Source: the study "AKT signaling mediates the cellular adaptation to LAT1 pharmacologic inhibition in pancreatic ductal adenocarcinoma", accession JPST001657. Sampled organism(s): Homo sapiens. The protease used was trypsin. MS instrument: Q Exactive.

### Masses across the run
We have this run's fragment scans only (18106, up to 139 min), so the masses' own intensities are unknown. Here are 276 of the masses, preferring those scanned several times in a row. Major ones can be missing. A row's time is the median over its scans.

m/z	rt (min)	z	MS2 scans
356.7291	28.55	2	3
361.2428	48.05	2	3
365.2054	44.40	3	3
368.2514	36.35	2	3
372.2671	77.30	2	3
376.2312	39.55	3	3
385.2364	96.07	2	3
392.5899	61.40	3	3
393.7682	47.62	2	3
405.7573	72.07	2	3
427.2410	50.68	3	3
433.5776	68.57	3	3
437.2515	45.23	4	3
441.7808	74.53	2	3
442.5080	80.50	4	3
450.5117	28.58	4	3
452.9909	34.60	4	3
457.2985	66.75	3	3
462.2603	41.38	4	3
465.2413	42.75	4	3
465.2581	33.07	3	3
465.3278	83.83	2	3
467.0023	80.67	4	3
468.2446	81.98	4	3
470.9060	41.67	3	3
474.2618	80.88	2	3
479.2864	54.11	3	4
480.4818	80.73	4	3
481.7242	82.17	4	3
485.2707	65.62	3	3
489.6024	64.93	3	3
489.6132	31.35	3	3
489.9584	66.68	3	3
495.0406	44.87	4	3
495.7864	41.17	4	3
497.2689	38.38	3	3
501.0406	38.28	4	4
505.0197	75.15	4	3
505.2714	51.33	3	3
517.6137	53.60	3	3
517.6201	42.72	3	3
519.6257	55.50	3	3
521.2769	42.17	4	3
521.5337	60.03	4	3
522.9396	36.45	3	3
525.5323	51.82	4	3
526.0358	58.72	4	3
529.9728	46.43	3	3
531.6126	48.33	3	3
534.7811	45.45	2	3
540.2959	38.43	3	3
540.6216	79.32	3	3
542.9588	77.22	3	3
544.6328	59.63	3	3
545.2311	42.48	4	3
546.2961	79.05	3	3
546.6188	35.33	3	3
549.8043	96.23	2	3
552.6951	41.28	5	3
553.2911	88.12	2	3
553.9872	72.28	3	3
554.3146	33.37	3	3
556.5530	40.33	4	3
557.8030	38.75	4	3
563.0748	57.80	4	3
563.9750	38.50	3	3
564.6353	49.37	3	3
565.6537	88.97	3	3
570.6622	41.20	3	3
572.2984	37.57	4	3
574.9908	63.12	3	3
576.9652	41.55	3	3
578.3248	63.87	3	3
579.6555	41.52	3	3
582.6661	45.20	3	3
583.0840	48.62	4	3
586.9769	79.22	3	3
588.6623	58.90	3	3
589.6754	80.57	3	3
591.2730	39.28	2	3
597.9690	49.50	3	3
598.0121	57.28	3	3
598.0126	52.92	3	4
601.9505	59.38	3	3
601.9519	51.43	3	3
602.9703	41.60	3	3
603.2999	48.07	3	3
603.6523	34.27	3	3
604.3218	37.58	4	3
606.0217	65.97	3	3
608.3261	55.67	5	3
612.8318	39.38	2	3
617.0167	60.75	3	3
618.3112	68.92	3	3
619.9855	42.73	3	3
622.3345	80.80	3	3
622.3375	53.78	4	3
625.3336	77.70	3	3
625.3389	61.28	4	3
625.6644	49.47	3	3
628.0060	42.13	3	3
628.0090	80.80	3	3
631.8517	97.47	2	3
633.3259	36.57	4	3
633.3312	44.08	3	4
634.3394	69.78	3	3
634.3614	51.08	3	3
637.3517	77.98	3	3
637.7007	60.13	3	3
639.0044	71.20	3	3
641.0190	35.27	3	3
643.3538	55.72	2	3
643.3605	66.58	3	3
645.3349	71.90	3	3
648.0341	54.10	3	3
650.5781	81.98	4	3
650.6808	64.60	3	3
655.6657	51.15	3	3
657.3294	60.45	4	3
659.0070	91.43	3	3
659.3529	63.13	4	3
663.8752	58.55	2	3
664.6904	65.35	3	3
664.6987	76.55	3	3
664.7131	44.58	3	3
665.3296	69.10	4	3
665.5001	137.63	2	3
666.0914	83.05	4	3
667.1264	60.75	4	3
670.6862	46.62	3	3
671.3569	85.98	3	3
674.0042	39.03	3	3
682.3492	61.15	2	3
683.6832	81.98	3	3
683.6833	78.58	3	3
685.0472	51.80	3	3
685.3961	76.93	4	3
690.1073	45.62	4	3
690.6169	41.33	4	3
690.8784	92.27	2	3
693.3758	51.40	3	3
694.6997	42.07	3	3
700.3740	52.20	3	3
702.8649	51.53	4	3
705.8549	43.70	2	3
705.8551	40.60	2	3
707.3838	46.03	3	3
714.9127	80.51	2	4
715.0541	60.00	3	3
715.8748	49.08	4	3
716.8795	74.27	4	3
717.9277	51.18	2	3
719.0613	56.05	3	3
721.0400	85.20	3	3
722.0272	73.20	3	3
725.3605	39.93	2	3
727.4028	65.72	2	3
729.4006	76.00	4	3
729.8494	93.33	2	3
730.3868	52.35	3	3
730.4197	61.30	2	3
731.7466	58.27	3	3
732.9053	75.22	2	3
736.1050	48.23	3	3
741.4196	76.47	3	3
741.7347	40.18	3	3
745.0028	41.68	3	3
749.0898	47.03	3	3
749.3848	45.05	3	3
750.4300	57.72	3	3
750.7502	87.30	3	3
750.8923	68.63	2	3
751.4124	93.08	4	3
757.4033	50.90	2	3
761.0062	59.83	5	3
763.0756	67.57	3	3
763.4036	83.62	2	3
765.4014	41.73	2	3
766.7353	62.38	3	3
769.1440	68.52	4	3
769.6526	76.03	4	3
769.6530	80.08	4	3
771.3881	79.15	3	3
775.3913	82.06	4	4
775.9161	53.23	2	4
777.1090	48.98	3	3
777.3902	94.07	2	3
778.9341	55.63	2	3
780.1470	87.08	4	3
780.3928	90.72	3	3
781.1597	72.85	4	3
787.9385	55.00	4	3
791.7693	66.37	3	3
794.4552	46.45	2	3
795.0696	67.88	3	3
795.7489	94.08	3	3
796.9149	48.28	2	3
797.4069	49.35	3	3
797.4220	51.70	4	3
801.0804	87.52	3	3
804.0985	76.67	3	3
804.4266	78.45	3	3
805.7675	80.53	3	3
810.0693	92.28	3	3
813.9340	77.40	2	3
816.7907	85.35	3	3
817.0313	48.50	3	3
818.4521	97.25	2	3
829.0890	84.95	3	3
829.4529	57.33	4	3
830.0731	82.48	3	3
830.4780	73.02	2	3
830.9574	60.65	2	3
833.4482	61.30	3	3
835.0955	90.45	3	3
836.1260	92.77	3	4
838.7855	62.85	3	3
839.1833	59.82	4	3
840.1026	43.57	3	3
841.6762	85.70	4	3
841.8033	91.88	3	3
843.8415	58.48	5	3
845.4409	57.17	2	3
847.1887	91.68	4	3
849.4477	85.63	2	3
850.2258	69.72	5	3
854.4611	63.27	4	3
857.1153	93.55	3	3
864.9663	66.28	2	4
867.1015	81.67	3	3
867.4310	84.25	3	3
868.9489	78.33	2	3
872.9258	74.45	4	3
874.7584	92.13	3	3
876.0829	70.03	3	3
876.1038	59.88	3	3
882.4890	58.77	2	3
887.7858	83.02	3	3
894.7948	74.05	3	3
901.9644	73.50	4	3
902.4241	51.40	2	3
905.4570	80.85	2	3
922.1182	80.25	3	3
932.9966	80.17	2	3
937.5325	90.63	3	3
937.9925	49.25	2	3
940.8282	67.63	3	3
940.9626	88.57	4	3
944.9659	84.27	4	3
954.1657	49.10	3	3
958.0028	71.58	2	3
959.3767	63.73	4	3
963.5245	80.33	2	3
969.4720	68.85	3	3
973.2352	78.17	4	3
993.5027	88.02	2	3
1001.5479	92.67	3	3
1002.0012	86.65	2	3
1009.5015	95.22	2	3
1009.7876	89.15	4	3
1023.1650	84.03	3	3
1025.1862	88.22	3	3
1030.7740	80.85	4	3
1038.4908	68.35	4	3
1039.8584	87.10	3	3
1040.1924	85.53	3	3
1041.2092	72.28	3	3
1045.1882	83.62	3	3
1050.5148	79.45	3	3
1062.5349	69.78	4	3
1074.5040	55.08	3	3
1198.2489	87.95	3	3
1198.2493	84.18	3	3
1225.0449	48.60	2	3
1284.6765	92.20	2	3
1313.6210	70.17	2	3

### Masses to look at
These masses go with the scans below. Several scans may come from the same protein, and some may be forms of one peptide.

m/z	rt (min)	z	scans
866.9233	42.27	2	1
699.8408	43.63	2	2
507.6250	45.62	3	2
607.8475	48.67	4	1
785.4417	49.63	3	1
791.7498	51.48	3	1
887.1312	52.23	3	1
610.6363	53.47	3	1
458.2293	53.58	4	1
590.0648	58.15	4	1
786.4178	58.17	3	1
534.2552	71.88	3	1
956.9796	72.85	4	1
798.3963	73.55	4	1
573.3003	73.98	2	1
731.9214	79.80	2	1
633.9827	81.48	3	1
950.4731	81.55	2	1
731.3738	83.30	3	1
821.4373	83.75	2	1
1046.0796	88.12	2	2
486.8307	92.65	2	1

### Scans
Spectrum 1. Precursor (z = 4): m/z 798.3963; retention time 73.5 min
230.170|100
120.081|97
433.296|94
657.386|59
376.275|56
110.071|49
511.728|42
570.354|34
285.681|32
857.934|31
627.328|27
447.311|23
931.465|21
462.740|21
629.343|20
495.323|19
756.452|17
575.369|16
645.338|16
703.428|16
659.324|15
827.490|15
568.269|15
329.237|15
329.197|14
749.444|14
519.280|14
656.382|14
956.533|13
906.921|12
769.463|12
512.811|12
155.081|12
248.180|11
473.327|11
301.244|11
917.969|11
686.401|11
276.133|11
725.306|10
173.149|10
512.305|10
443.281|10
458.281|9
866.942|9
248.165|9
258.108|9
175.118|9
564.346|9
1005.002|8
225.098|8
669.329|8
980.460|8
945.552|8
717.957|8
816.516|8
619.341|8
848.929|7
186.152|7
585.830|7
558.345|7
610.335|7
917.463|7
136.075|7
Sequence: (tmt)-VNS(ph)N(deam)GK(tmt)ESPGSSEFFQEAVSHGK(tmt)
ID confidence: 0.90
Protein: Mesoderm induction early response protein 1 (MIER1, Q8N108)
Labelled peaks:
| m/z | ion |
|---|---|
| 110.07 | imm. H |
| 120.08 | imm. F |
| 155.08 | internal PG |
| 225.10 | internal SH |
| 230.17 | tag ion |
| 258.11 | internal QE |
| 276.13 | internal FQ |
| 285.68 | y3^2 |
| 301.24 | a1 |
| 329.20 | y4^2 |
| 329.24 | b1 |
| 376.28 | y1 |
| 433.30 | y2 |
| 443.28 | b2 |
| 512.31 | b3-98 |
| 570.35 | y3 |
| 585.83 | b7-98^2 |
| 627.33 | b4-98 |
| 629.34 | b8-98^2 |
| 657.39 | y4 |
| 669.33 | b8-18^2 |
| 725.31 | b4 |
| 756.45 | y5 |
| 827.49 | y6 |
| 857.93 | b13-98^2 |
| 906.92 | b13^2 |
| 931.47 | b14-98^2 |
| 956.53 | y7 |
| 980.46 | b14^2 |
| 1005.00 | b15-98^2 |

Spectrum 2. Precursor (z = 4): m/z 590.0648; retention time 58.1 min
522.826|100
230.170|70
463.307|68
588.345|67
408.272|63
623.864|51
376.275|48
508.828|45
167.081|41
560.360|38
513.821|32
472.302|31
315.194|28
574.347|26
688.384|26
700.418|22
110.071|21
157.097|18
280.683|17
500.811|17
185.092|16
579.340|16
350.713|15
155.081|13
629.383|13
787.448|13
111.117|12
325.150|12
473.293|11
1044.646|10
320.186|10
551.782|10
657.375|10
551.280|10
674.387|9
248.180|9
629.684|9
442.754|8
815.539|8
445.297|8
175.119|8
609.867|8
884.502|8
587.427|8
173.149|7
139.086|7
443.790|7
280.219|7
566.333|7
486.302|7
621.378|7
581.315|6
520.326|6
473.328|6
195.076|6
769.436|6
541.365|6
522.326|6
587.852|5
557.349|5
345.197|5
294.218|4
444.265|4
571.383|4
Sequence: (tmt)-K(tmt)IDAGTMAEPSAS(ph)PSK(tmt)
ID confidence: 0.99
Protein: Uncharacterized protein C9orf40 (C9orf40, Q8IXQ3)
Labelled peaks:
| m/z | ion |
|---|---|
| 157.10 | internal PS-28 |
| 167.08 | internal PS-18 |
| 185.09 | internal PS |
| 230.17 | tag ion |
| 280.68 | y3^2 |
| 294.22 | b1^2 |
| 315.19 | y4-98^2 |
| 350.71 | y5-98^2 |
| 376.28 | y1 |
| 408.27 | b3^2 |
| 442.75 | y7-98^2 |
| 443.79 | b4^2 |
| 445.30 | y2-18 |
| 463.31 | y2 |
| 472.30 | b5^2 |
| 513.82 | b6-18^2 |
| 522.83 | b6^2 |
| 560.36 | y3 |
| 579.34 | b7-18^2 |
| 587.43 | b1 |
| 588.35 | b7^2 |
| 623.86 | b8^2 |
| 629.38 | y4-98 |
| 688.38 | b9^2 |
| 700.42 | y5-98 |
| 787.45 | y6-98 |
| 815.54 | b3 |
| 884.50 | y7-98 |
| 1044.65 | b6 |

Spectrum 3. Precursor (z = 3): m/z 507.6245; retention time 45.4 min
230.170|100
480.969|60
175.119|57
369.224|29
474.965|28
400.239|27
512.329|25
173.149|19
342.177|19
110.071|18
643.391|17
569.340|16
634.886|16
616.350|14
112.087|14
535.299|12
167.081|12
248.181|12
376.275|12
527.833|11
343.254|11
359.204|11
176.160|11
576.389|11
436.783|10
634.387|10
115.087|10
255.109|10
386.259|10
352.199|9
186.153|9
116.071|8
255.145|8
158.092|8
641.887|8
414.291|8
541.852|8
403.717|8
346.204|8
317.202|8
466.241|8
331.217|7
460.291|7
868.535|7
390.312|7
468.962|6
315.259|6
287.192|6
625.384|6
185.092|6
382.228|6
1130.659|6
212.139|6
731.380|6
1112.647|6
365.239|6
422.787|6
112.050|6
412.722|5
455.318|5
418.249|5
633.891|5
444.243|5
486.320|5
Sequence: (tmt)-TS(ph)PK(tmt)PLPSR
ID confidence: 0.95
Protein: Microtubule organization protein AKNA (AKNA, Q7Z591)
Labelled peaks:
| m/z | ion |
|---|---|
| 112.09 | imm. R-17 |
| 158.09 | y1-17 |
| 175.12 | y1 |
| 230.17 | tag ion |
| 331.22 | b1 |
| 342.18 | y3-17 |
| 359.20 | y3 |
| 400.24 | b2-98 |
| 474.97 | parent-98^3 |
| 512.33 | y7^2 |
| 569.34 | y5 |

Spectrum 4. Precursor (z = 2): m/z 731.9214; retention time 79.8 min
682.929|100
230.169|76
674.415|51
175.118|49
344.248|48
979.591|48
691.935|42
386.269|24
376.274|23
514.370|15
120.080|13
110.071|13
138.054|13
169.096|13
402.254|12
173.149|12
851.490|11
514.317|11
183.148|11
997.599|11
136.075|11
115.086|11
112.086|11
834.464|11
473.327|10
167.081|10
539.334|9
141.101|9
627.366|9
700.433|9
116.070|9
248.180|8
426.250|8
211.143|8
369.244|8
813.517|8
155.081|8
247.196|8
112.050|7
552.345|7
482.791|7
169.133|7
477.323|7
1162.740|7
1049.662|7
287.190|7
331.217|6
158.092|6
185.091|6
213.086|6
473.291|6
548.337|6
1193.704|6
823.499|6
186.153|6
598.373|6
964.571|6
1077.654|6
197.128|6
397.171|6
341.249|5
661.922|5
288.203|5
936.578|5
Sequence: (tmt)-RPS(ph)LGELLLR
ID confidence: 0.99
Protein: FHF complex subunit HOOK-interacting protein 1B (FHIP1B, Q8N612)
Labelled peaks:
| m/z | ion |
|---|---|
| 112.09 | imm. R-17 |
| 158.09 | y1-17 |
| 175.12 | y1 |
| 230.17 | tag ion |
| 288.20 | y2 |
| 386.27 | b1 |
| 426.25 | b6-98^2 |
| 482.79 | b7-98^2 |
| 514.37 | y4 |
| 539.33 | b8-98^2 |
| 552.35 | b3-98 |
| 682.93 | parent-98^2 |
| 700.43 | y6 |
| 813.52 | y7 |
| 851.49 | b6-98 |
| 964.57 | b7-98 |
| 979.59 | y9-98 |
| 1077.65 | b8-98 |

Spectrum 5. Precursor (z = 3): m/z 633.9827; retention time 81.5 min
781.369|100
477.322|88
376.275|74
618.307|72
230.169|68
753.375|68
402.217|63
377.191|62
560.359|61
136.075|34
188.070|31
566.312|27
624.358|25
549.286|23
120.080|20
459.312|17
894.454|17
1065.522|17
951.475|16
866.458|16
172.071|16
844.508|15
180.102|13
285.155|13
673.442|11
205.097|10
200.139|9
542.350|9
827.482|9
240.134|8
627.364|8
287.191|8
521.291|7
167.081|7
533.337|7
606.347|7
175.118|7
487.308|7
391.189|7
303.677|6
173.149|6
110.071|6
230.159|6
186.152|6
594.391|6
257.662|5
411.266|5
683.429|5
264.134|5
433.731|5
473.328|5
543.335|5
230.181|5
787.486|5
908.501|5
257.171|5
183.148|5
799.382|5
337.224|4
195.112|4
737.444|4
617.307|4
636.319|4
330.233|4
Sequence: (tmt)-GDFS(ph)YIGNLM(ox)TK(tmt)
ID confidence: 0.99
Protein: Condensin complex subunit 3 (NCAPG, Q9BPX3)
Labelled peaks:
| m/z | ion |
|---|---|
| 120.08 | imm. F |
| 136.08 | imm. Y |
| 172.07 | internal GN |
| 230.16 | y2-18^2 |
| 230.17 | tag ion |
| 285.16 | internal IGN |
| 287.19 | b1 |
| 303.68 | y3-18^2 |
| 376.28 | y1 |
| 402.22 | b2 |
| 459.31 | y2-18 |
| 477.32 | y2 |
| 521.29 | a3 |
| 549.29 | b3 |
| 560.36 | y3-64 |
| 606.35 | y3-18 |
| 618.31 | b4-98 |
| 624.36 | y3 |
| 673.44 | y4-64 |
| 737.44 | y4 |
| 781.37 | b5-98 |
| 787.49 | y5-64 |
| 844.51 | y6-64 |
| 894.45 | b6-98 |
| 908.50 | y6 |
| 951.48 | b7-98 |
| 1065.52 | b8-98 |

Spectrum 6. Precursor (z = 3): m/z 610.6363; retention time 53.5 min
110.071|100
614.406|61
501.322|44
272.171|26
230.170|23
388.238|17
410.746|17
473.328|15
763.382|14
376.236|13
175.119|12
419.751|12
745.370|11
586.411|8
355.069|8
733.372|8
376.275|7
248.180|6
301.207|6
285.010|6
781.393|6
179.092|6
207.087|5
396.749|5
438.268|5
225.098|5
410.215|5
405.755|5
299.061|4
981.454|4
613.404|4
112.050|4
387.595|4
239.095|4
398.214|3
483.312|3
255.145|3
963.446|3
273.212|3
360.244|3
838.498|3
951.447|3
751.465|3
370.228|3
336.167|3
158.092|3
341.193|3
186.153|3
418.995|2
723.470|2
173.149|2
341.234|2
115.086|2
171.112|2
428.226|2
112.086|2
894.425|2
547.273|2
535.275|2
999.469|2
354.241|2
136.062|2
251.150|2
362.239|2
Sequence: (tmt)-ASLLHSMPTHSS(ph)PR
ID confidence: 0.90
Not ruled out: (tmt)-ASLLHSMPTHS(ph)SPR, probability 0.05
Protein: CLIP-associating protein 2 (CLASP2, O75122)
Labelled peaks, taking the likeliest candidate:
| m/z | ion |
|---|---|
| 110.07 | imm. H |
| 112.09 | imm. R-17 |
| 158.09 | y1-17 |
| 175.12 | y1 |
| 207.09 | internal HS-18 |
| 225.10 | internal HS |
| 230.17 | tag ion |
| 251.15 | internal LH |
| 255.15 | y2-17 |
| 272.17 | y2 |
| 273.21 | a1 |
| 301.21 | b1 |
| 336.17 | internal PTH |
| 341.19 | y3-98 |
| 360.24 | a2 |
| 370.23 | b2-18 |
| 376.24 | b5^2 |
| 388.24 | b2 |
| 410.75 | b6-18^2 |
| 419.75 | b6^2 |
| 428.23 | y4-98 |
| 473.33 | a3 |
| 483.31 | b3-18 |
| 501.32 | b3 |
| 586.41 | a4 |
| 614.41 | b4 |
| 723.47 | a5 |
| 751.47 | b5 |
| 763.38 | y7-98 |
| 838.50 | b6 |
| 894.43 | y8-98 |
| 981.45 | y9-98 |

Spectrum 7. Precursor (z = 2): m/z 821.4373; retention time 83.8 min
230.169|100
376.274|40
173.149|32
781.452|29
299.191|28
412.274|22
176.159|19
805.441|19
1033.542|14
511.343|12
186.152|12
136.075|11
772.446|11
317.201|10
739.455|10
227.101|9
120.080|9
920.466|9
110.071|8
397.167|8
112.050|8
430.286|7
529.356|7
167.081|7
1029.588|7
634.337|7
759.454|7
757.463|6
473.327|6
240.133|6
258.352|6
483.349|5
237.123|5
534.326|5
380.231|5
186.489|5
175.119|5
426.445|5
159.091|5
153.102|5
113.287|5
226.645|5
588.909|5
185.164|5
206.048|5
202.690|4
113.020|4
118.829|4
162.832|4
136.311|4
Sequence: (tmt)-S(ph)LVLDNWEK(tmt)
ID confidence: 0.99
Protein: Myb-related protein A (MYBL1, P10243)
Labelled peaks:
| m/z | ion |
|---|---|
| 159.09 | imm. W |
| 230.17 | tag ion |
| 376.27 | y1 |
| 397.17 | b1 |
| 412.27 | b2-98 |
| 511.34 | b3-98 |
| 739.46 | b5-98 |
| 772.45 | parent-98^2 |
| 805.44 | y4 |
| 920.47 | y5 |
| 1033.54 | y6 |

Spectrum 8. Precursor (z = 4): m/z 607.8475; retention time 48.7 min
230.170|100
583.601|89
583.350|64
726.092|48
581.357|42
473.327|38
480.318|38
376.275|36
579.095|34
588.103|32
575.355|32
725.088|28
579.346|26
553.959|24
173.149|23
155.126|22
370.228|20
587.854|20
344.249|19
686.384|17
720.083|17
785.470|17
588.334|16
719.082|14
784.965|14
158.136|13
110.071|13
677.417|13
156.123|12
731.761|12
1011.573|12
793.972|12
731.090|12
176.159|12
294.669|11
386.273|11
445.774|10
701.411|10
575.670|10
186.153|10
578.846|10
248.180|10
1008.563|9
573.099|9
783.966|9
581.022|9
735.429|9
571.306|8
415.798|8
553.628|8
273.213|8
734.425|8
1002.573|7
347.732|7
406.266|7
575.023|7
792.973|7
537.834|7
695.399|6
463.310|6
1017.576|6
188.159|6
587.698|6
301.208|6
Sequence: (tmt)-RSDS(ph)ELK(tmt)DEK(tmt)PK(tmt)
ID confidence: 0.99
Protein: Regulator of nonsense transcripts 3B (UPF3B, Q9BZI7)
Labelled peaks:
| m/z | ion |
|---|---|
| 230.17 | tag ion |
| 294.67 | b3^2 |
| 376.28 | y1 |
| 386.27 | b1 |
| 415.80 | y3^2 |
| 473.33 | y2 |
| 480.32 | y4^2 |
| 537.83 | y5^2 |
| 571.31 | b3-17 |
| 583.35 | parent-98^4 |
| 583.60 | parent-98^4 M+1 |
| 588.33 | b3 |
| 686.38 | b8-98^2 |

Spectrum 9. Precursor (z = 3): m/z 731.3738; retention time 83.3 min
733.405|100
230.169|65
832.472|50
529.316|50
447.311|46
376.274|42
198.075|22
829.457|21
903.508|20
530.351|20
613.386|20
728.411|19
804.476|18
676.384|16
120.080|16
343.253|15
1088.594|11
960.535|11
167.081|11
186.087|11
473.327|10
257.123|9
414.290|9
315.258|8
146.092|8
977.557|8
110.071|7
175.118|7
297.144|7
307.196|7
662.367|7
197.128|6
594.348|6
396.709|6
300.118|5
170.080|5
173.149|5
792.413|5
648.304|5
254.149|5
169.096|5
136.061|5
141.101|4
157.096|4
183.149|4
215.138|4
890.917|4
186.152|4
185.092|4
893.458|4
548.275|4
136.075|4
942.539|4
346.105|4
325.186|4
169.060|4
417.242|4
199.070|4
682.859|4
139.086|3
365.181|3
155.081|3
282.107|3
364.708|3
Sequence: (tmt)-LADFGVAGQLTDT(ph)M(ox)AK(tmt)
ID confidence: 0.75
Not ruled out: (tmt)-LADFGVAGQLT(ph)DTM(ox)AK(tmt), probability 0.20
Protein: Serine/threonine-protein kinase 3 (STK3, Q13188) (or a close relative)
Labelled peaks, taking the likeliest candidate:
| m/z | ion |
|---|---|
| 120.08 | imm. F |
| 157.10 | internal GV |
| 186.09 | internal GQ |
| 197.13 | internal LT-18 |
| 215.14 | internal LT |
| 230.17 | tag ion |
| 257.12 | internal AGQ |
| 315.26 | a1 |
| 343.25 | b1 |
| 376.27 | y1 |
| 396.71 | y5-98^2 |
| 414.29 | b2 |
| 447.31 | y2 |
| 529.32 | b3 |
| 530.35 | y3-64 |
| 594.35 | y3 |
| 676.38 | b4 |
| 733.41 | b5 |
| 792.41 | y5-98 |
| 804.48 | a6 |
| 832.47 | b6 |
| 893.46 | y6-98 |
| 903.51 | b7 |
| 960.54 | b8 |
| 1088.59 | b9 |

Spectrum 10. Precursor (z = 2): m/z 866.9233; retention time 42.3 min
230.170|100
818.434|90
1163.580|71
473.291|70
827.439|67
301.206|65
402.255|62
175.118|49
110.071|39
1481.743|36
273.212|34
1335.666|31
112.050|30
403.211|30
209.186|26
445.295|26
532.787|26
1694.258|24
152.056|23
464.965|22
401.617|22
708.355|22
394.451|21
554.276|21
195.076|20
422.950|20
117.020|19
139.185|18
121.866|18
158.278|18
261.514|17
Sequence: (tmt)-ATAPQTQHVS(ph)PMR
ID confidence: 0.98
Protein: Elongation factor 1-delta (EEF1D, P29692)
Labelled peaks:
| m/z | ion |
|---|---|
| 110.07 | imm. H |
| 175.12 | y1 |
| 230.17 | tag ion |
| 273.21 | a1 |
| 301.21 | b1 |
| 402.26 | b2 |
| 403.21 | y3 |
| 445.30 | a3 |
| 473.29 | b3 |
| 532.79 | b8^2 |
| 708.36 | y6-98 |

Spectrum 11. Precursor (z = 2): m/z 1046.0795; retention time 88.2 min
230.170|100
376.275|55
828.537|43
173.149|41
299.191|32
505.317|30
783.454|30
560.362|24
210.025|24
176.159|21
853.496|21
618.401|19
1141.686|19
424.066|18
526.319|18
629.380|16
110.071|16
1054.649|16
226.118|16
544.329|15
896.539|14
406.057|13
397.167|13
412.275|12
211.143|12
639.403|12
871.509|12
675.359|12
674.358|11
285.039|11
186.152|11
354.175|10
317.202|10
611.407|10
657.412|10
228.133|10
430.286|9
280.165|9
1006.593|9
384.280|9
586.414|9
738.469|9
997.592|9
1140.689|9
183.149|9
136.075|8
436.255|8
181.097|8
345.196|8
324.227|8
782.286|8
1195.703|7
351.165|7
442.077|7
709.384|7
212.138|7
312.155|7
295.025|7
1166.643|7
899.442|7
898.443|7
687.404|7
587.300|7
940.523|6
Sequence: (tmt)-S(ph)LNLVDSPQPLLEK(tmt)
ID confidence: 0.75
Not ruled out: (tmt)-SLNLVDS(ph)PQPLLEK(tmt), probability 0.25
Protein: Phosphorylase b kinase regulatory subunit alpha, liver isoform (PHKA2, P46019)
Labelled peaks, taking the likeliest candidate:
| m/z | ion |
|---|---|
| 230.17 | tag ion |
| 324.23 | internal PLL |
| 376.28 | y1 |
| 397.17 | b1 |
| 412.28 | b2-98 |
| 436.26 | internal PQPL |
| 505.32 | y2 |
| 526.32 | b3-98 |
| 618.40 | y3 |
| 639.40 | b4-98 |
| 738.47 | b5-98 |
| 828.54 | y5 |
| 853.50 | b6-98 |
| 940.52 | b7-98 |
| 1140.69 | y8 |

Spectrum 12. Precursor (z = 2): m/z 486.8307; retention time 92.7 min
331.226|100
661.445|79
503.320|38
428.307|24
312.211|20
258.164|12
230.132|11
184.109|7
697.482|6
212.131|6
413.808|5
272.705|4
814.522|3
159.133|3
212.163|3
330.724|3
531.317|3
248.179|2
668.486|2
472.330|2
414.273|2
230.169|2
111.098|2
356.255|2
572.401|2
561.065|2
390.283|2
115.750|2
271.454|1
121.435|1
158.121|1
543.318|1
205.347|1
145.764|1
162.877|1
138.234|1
Sequence: unknown

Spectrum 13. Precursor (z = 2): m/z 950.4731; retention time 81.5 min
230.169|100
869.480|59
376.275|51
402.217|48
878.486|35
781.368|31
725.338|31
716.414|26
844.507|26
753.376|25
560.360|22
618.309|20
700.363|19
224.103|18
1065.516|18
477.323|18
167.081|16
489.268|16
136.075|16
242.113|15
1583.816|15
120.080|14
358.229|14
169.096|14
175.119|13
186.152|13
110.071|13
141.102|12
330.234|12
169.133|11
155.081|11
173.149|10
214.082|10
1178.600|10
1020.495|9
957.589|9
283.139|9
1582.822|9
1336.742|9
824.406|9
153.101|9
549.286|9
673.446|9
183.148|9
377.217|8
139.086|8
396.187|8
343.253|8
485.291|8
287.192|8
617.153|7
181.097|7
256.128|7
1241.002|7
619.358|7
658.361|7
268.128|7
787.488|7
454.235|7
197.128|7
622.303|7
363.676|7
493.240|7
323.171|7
The same neutral mass as scan 5, in a different charge state and at about the same time. Recurring here: that scan's b1, b2, b3, y1 and y2.
Sequence: (tmt)-GDFS(ph)YIGNLM(ox)TK(tmt)
ID confidence: 0.98
Protein: Condensin complex subunit 3 (NCAPG, Q9BPX3)
Labelled peaks:
| m/z | ion |
|---|---|
| 120.08 | imm. F |
| 136.08 | imm. Y |
| 230.17 | tag ion |
| 287.19 | b1 |
| 376.28 | y1 |
| 402.22 | b2 |
| 477.32 | y2 |
| 549.29 | b3 |
| 560.36 | y3-64 |
| 618.31 | b4-98 |
| 673.45 | y4-64 |
| 781.37 | b5-98 |
| 787.49 | y5-64 |
| 844.51 | y6-64 |
| 957.59 | y7-64 |
| 1065.52 | b8-98 |
| 1178.60 | b9-98 |

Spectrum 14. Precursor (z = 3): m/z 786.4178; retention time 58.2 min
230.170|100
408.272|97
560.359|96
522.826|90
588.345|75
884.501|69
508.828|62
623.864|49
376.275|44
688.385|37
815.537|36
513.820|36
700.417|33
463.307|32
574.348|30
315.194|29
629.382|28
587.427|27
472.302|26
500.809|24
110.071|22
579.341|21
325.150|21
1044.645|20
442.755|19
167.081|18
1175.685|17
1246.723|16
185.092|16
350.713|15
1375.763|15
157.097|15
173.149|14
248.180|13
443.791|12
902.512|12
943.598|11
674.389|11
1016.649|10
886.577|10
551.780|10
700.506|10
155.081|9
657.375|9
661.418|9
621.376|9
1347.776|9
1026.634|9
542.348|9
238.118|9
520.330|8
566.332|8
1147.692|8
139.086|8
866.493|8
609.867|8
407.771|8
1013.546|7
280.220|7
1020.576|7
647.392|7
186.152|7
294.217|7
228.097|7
The same neutral mass as scan 2, in a different charge state and at about the same time. Recurring here: scan 2's b6, b6^2, b7^2, b8^2, b9^2, y1, y2 and y3.
Sequence: (tmt)-K(tmt)IDAGTMAEPSAS(ph)PSK(tmt)
ID confidence: 0.95
Protein: Uncharacterized protein C9orf40 (C9orf40, Q8IXQ3)
Labelled peaks:
| m/z | ion |
|---|---|
| 157.10 | internal PS-28 |
| 167.08 | internal PS-18 |
| 185.09 | internal PS |
| 230.17 | tag ion |
| 294.22 | b1^2 |
| 315.19 | y4-98^2 |
| 350.71 | y5-98^2 |
| 376.28 | y1 |
| 408.27 | b3^2 |
| 442.76 | y7-98^2 |
| 443.79 | b4^2 |
| 463.31 | y2 |
| 472.30 | b5^2 |
| 513.82 | b6-18^2 |
| 522.83 | b6^2 |
| 542.35 | y3-18 |
| 560.36 | y3 |
| 579.34 | b7-18^2 |
| 587.43 | b1 |
| 588.35 | b7^2 |
| 623.86 | b8^2 |
| 629.38 | y4-98 |
| 688.39 | b9^2 |
| 700.42 | y5-98 |
| 700.51 | b2 |
| 815.54 | b3 |
| 884.50 | y7-98 |
| 886.58 | b4 |
| 943.60 | b5 |
| 1013.55 | y8-98 |
| 1016.65 | a6 |
| 1026.63 | b6-18 |
| 1044.65 | b6 |
| 1147.69 | a7 |
| 1175.69 | b7 |
| 1246.72 | b8 |
| 1347.78 | a9 |
| 1375.76 | b9 |

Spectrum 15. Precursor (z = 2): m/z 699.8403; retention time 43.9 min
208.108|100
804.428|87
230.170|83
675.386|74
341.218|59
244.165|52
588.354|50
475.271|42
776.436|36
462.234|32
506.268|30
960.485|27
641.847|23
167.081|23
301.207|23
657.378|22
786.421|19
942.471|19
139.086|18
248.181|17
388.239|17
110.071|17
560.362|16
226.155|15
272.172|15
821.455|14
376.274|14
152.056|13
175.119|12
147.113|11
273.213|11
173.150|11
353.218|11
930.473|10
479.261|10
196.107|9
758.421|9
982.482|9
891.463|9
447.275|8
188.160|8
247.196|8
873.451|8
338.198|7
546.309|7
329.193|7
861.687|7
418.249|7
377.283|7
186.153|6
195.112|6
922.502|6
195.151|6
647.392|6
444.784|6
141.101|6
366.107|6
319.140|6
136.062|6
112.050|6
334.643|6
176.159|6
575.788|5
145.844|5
Sequence: no peptide assigned

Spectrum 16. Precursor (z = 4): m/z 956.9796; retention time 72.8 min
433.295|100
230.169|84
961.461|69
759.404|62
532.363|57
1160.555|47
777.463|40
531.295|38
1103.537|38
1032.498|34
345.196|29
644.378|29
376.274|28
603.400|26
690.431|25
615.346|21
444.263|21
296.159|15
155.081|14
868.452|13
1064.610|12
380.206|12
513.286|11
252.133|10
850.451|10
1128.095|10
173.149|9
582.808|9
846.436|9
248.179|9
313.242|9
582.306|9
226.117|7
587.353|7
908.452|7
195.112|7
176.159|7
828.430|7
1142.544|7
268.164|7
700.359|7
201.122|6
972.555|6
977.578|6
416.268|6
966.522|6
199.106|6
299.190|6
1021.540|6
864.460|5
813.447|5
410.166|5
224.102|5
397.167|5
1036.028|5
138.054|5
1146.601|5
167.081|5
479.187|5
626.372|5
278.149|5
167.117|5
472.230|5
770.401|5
Sequence: (tmt)-DVSLDSDAAGPPTPC(cam)K(tmt)PSS(ph)PGADSSLSSAVGK(tmt)
ID confidence: 0.45
Not ruled out: (tmt)-DVSLDSDAAGPPT(ph)PC(cam)K(tmt)PSSPGADSSLSSAVGK(tmt), probability 0.35; (tmt)-DVSLDSDAAGPPTPC(cam)K(tmt)PS(ph)SPGADSSLSSAVGK(tmt), probability 0.15
Protein: Centrosomal protein of 164 kDa (CEP164, Q9UPV0)
Labelled peaks, taking the likeliest candidate:
| m/z | ion |
|---|---|
| 155.08 | internal GP |
| 167.12 | internal PP-28 |
| 195.11 | internal PP |
| 199.11 | internal PT |
| 201.12 | internal SL |
| 226.12 | internal AGP |
| 230.17 | tag ion |
| 252.13 | internal GPP |
| 278.15 | internal PPT-18 |
| 296.16 | internal PPT |
| 345.20 | b1 |
| 376.27 | y1 |
| 416.27 | a2 |
| 433.30 | y2 |
| 444.26 | b2 |
| 513.29 | b3-18 |
| 531.30 | b3 |
| 532.36 | y3 |
| 603.40 | y4 |
| 615.35 | internal PC(cam)K(tmt) |
| 626.37 | b4-18 |
| 644.38 | b4 |
| 690.43 | y5 |
| 759.40 | b5 |
| 777.46 | y6 |
| 813.45 | internal PTPC(cam)K(tmt) |
| 828.43 | b6-18 |
| 846.44 | b6 |
| 961.46 | b7 |
| 977.58 | y8 |
| 1032.50 | b8 |
| 1064.61 | y9 |
| 1103.54 | b9 |
| 1142.54 | b10-18 |
| 1160.56 | b10 |

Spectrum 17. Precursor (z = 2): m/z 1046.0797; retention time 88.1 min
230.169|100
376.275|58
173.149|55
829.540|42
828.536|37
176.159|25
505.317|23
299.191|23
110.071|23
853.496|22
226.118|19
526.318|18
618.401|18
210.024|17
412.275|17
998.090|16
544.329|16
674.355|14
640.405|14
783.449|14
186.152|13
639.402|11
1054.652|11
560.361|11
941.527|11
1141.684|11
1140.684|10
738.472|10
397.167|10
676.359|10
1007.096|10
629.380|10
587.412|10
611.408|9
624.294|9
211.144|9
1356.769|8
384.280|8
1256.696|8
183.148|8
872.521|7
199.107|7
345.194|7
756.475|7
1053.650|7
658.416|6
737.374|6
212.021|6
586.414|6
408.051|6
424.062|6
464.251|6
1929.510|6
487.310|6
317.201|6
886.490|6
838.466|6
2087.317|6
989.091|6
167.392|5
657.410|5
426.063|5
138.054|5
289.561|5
Sequence: (tmt)-S(ph)LNLVDSPQPLLEK(tmt)
ID confidence: 0.99
Protein: Phosphorylase b kinase regulatory subunit alpha, liver isoform (PHKA2, P46019)
Labelled peaks:
| m/z | ion |
|---|---|
| 230.17 | tag ion |
| 376.28 | y1 |
| 397.17 | b1 |
| 412.28 | b2-98 |
| 487.31 | y2-18 |
| 505.32 | y2 |
| 526.32 | b3-98 |
| 618.40 | y3 |
| 624.29 | b3 |
| 639.40 | b4-98 |
| 737.37 | b4 |
| 738.47 | b5-98 |
| 828.54 | y5 |
| 853.50 | b6-98 |
| 1053.65 | y7 |
| 1140.68 | y8 |
| 1141.68 | y8 M+1 |

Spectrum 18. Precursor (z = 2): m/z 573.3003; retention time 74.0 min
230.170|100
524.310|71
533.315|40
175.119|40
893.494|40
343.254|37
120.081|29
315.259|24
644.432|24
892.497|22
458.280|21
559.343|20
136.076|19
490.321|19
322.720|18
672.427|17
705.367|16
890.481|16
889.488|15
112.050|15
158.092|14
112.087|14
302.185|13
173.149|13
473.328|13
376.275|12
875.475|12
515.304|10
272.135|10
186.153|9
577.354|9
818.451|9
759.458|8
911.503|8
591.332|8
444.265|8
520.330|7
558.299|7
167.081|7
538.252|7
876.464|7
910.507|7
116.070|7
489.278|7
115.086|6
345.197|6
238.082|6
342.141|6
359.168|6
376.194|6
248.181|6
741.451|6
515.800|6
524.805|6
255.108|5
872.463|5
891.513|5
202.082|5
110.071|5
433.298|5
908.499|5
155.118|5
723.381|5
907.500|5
Sequence: (tmt)-LFS(ph)ISNR
ID confidence: 0.99
Protein: G-protein coupled receptor 161 (GPR161, Q8N6U8)
Labelled peaks:
| m/z | ion |
|---|---|
| 112.09 | imm. R-17 |
| 120.08 | imm. F |
| 158.09 | y1-17 |
| 175.12 | y1 |
| 230.17 | tag ion |
| 272.14 | y2-17 |
| 315.26 | a1 |
| 343.25 | b1 |
| 359.17 | y3-17 |
| 376.19 | y3 |
| 489.28 | y4 |
| 490.32 | b2 |
| 524.31 | parent-98^2 |
| 558.30 | y5-98 |
| 559.34 | b3-98 |
| 672.43 | b4-98 |
| 705.37 | y6-98 |
| 759.46 | b5-98 |

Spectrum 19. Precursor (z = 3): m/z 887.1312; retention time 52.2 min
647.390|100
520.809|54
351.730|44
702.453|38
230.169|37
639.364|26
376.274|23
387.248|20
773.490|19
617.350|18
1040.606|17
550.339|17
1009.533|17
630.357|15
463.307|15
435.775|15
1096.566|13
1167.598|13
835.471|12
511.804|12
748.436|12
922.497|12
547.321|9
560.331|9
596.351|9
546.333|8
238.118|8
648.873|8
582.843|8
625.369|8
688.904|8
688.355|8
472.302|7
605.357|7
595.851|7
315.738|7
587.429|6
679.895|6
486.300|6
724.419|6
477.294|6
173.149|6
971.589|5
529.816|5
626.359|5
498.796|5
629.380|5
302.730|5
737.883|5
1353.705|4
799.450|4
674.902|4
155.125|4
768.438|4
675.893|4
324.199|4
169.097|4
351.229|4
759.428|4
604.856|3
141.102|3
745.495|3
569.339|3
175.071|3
Sequence: (tmt)-K(tmt)DAPTS(ph)PASVASSSSTPSSK(tmt)
ID confidence: 0.98
Protein: Transducin-like enhancer protein 3 (TLE3, Q04726)
Labelled peaks:
| m/z | ion |
|---|---|
| 141.10 | internal AP-28 |
| 169.10 | internal AP |
| 175.07 | internal SS |
| 230.17 | tag ion |
| 324.20 | y4^2 |
| 351.73 | b2^2 |
| 376.27 | y1 |
| 387.25 | b3^2 |
| 435.78 | b4^2 |
| 463.31 | y2 |
| 477.29 | b5-18^2 |
| 486.30 | b5^2 |
| 520.81 | b6-98^2 |
| 550.34 | y3 |
| 569.34 | b7-98^2 |
| 587.43 | b1 |
| 604.86 | b8-98^2 |
| 629.38 | y4-18 |
| 647.39 | y4 |
| 688.36 | b9-18^2 |
| 702.45 | b2 |
| 737.88 | b10-18^2 |
| 745.50 | a3 |
| 748.44 | y5 |
| 773.49 | b3 |
| 835.47 | y6 |
| 922.50 | y7 |
| 971.59 | b5 |
| 1009.53 | y8 |
| 1040.61 | b6-98 |
| 1096.57 | y9 |
| 1167.60 | y10 |
| 1353.71 | y12 |

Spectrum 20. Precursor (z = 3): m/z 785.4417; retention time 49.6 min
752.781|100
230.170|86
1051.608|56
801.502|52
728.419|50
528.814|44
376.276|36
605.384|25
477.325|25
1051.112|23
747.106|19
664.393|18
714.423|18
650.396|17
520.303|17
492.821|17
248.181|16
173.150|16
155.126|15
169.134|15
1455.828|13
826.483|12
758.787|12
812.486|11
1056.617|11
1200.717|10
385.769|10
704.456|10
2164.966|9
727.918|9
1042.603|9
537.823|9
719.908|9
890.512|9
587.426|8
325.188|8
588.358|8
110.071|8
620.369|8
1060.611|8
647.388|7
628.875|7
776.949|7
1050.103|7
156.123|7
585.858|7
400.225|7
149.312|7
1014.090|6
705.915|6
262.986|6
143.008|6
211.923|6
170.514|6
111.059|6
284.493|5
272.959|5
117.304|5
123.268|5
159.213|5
Sequence: (tmt)-K(tmt)S(ph)REDLSAQPVQTK(tmt)
ID confidence: 0.95
Protein: Tight junction protein 1 (TJP1, Q07157)
Labelled peaks:
| m/z | ion |
|---|---|
| 230.17 | tag ion |
| 325.19 | internal QPV |
| 376.28 | y1 |
| 477.33 | y2 |
| 528.81 | b5-98^2 |
| 587.43 | b1 |
| 588.36 | y3-17 |
| 605.38 | y3 |
| 628.88 | b7-98^2 |
| 664.39 | b8-98^2 |
| 704.46 | y4 |
| 728.42 | b9-98^2 |
| 752.78 | parent-98^3 |
| 776.95 | b10-98^2 |
| 801.50 | y5 |
| 826.48 | b11-98^2 |
| 890.51 | b12-98^2 |
| 1056.62 | b5-98 |
| 1200.72 | y9 |
| 1455.83 | b9-98 |

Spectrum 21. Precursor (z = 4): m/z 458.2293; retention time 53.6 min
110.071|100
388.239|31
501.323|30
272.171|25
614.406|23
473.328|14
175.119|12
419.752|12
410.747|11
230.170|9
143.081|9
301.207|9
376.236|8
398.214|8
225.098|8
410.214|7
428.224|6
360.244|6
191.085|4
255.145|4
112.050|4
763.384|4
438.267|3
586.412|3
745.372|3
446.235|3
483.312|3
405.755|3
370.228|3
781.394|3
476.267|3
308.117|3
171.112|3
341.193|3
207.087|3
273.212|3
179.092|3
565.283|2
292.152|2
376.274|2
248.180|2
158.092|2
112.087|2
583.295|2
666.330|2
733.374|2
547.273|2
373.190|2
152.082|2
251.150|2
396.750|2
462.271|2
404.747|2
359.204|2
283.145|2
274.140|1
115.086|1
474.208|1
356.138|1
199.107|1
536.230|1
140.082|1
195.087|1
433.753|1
The same neutral mass as scan 6, in a different charge state and at about the same time. A modification may sit on another residue here, which would move the fragments between the two sites. Shared peaks include that scan's b1, b2, b3, b4, b5^2, y1 and y2.
Sequence: (tmt)-ASLLHS(ph)MPTHSSPR
ID confidence: 0.95
Protein: CLIP-associating protein 2 (CLASP2, O75122)
Labelled peaks:
| m/z | ion |
|---|---|
| 110.07 | imm. H |
| 112.09 | imm. R-17 |
| 158.09 | y1-17 |
| 171.11 | internal PT-28 |
| 175.12 | y1 |
| 199.11 | internal PT |
| 207.09 | internal HS-18 |
| 225.10 | internal HS |
| 230.17 | tag ion |
| 251.15 | internal LH |
| 255.15 | y2-17 |
| 272.17 | y2 |
| 273.21 | a1 |
| 283.15 | y5-18^2 |
| 292.15 | y5^2 |
| 301.21 | b1 |
| 341.19 | y3-18 |
| 359.20 | y3 |
| 360.24 | a2 |
| 370.23 | b2-18 |
| 376.24 | b5^2 |
| 388.24 | b2 |
| 410.75 | b6-98^2 |
| 428.22 | y4-18 |
| 446.24 | y4 |
| 473.33 | a3 |
| 476.27 | b7-98^2 |
| 483.31 | b3-18 |
| 501.32 | b3 |
| 565.28 | y5-18 |
| 583.30 | y5 |
| 586.41 | a4 |
| 614.41 | b4 |
| 666.33 | y6-18 |
| 763.38 | y7-18 |
| 781.39 | y7 |

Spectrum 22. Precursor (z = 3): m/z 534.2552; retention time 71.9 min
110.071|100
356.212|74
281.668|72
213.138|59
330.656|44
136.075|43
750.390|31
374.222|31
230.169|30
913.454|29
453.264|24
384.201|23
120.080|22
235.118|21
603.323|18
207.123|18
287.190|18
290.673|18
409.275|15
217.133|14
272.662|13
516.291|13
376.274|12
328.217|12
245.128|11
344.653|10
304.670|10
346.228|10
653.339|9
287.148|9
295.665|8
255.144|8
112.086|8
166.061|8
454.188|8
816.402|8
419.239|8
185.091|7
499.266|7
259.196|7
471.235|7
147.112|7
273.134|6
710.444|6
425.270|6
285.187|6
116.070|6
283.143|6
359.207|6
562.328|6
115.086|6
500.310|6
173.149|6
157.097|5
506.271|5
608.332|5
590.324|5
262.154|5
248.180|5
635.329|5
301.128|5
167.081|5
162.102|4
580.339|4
Sequence: no peptide assigned

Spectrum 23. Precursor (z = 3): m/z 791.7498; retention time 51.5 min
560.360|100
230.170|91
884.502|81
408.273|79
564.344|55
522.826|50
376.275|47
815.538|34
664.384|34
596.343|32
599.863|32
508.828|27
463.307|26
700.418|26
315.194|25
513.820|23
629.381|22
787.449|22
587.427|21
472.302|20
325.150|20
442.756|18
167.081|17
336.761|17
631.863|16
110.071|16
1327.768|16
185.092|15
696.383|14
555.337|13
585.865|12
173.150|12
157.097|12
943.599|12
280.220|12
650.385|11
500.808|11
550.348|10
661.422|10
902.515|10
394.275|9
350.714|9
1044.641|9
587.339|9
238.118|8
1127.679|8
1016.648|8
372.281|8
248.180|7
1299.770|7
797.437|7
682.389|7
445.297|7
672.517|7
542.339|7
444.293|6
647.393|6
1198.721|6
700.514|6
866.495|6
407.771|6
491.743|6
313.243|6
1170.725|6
Compared with scan 14, the neutral mass is about 16.00 Da heavier. The peaks in common include scan 14's b3^2, b5, b5^2, b6, b6^2, y1, y2 and y3. Shifted by that mass, divided by the ion's charge: scan 14's b7^2 to 596.34, b8^2 to 631.86, b9^2 to 696.38.
Sequence: (tmt)-K(tmt)IDAGTM(ox)AEPSAS(ph)PSK(tmt)
ID confidence: 0.95
Protein: Uncharacterized protein C9orf40 (C9orf40, Q8IXQ3)
Labelled peaks:
| m/z | ion |
|---|---|
| 157.10 | internal PS-28 |
| 167.08 | internal PS-18 |
| 185.09 | internal PS |
| 230.17 | tag ion |
| 315.19 | y4-98^2 |
| 350.71 | y5-98^2 |
| 376.28 | y1 |
| 408.27 | b3^2 |
| 442.76 | y7-98^2 |
| 445.30 | y2-18 |
| 463.31 | y2 |
| 472.30 | b5^2 |
| 491.74 | y7^2 |
| 513.82 | b6-18^2 |
| 522.83 | b6^2 |
| 560.36 | y3 |
| 587.34 | b7-18^2 |
| 587.43 | b1 |
| 596.34 | b7^2 |
| 629.38 | y4-98 |
| 631.86 | b8^2 |
| 672.52 | a2 |
| 696.38 | b9^2 |
| 700.42 | y5-98 |
| 700.51 | b2 |
| 787.45 | y6-98 |
| 815.54 | b3 |
| 884.50 | y7-98 |
| 943.60 | b5 |
| 1016.65 | a6 |
| 1044.64 | b6 |
| 1127.68 | b7-64 |
| 1198.72 | b8-64 |
| 1327.77 | b9-64 |

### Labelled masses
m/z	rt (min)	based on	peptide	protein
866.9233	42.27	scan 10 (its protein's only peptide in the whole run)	(tmt)-ATAPQTQHVS(ph)PMR	EEF1D (rests on one peptide)
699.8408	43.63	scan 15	unknown	-
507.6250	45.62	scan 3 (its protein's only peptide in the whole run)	(tmt)-TS(ph)PK(tmt)PLPSR	AKNA (rests on one peptide)
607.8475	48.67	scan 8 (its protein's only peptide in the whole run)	(tmt)-RSDS(ph)ELK(tmt)DEK(tmt)PK(tmt)	UPF3B (rests on one peptide)
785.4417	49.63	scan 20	(tmt)-K(tmt)S(ph)REDLSAQPVQTK(tmt)	TJP1
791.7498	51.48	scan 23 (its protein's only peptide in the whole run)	(tmt)-K(tmt)IDAGTM(ox)AEPSAS(ph)PSK(tmt)	C9orf40 (rests on one peptide)
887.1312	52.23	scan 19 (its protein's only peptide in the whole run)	(tmt)-K(tmt)DAPTS(ph)PASVASSSSTPSSK(tmt)	TLE3 (rests on one peptide)
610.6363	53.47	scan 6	(tmt)-ASLLHSMPTHSS(ph)PR (site uncertain)	CLASP2
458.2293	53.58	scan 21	(tmt)-ASLLHS(ph)MPTHSSPR	CLASP2
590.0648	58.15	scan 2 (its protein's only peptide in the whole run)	(tmt)-K(tmt)IDAGTMAEPSAS(ph)PSK(tmt)	C9orf40 (rests on one peptide)
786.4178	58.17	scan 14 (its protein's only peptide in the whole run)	(tmt)-K(tmt)IDAGTMAEPSAS(ph)PSK(tmt)	C9orf40 (rests on one peptide)
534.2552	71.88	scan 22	unknown	-
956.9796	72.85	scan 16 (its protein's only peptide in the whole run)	(tmt)-DVSLDSDAAGPPTPC(cam)K(tmt)PSS(ph)PGADSSLSSAVGK(tmt) (site uncertain)	CEP164 (rests on one peptide)
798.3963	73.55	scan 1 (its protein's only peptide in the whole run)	(tmt)-VNS(ph)N(deam)GK(tmt)ESPGSSEFFQEAVSHGK(tmt)	MIER1 (rests on one peptide)
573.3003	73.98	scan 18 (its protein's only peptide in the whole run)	(tmt)-LFS(ph)ISNR	GPR161 (rests on one peptide)
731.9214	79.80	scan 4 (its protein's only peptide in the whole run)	(tmt)-RPS(ph)LGELLLR	FHIP1B (rests on one peptide)
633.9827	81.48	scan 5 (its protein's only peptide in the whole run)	(tmt)-GDFS(ph)YIGNLM(ox)TK(tmt)	NCAPG (rests on one peptide)
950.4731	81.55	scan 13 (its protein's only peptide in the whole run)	(tmt)-GDFS(ph)YIGNLM(ox)TK(tmt)	NCAPG (rests on one peptide)
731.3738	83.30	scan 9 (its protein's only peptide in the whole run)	(tmt)-LADFGVAGQLTDT(ph)M(ox)AK(tmt) (site uncertain)	STK3 (or a close relative) (rests on one peptide)
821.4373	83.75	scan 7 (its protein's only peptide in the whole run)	(tmt)-S(ph)LVLDNWEK(tmt)	MYBL1 (rests on one peptide)
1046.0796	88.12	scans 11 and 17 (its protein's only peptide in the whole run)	(tmt)-S(ph)LNLVDSPQPLLEK(tmt)	PHKA2 (rests on one peptide)
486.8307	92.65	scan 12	unknown	-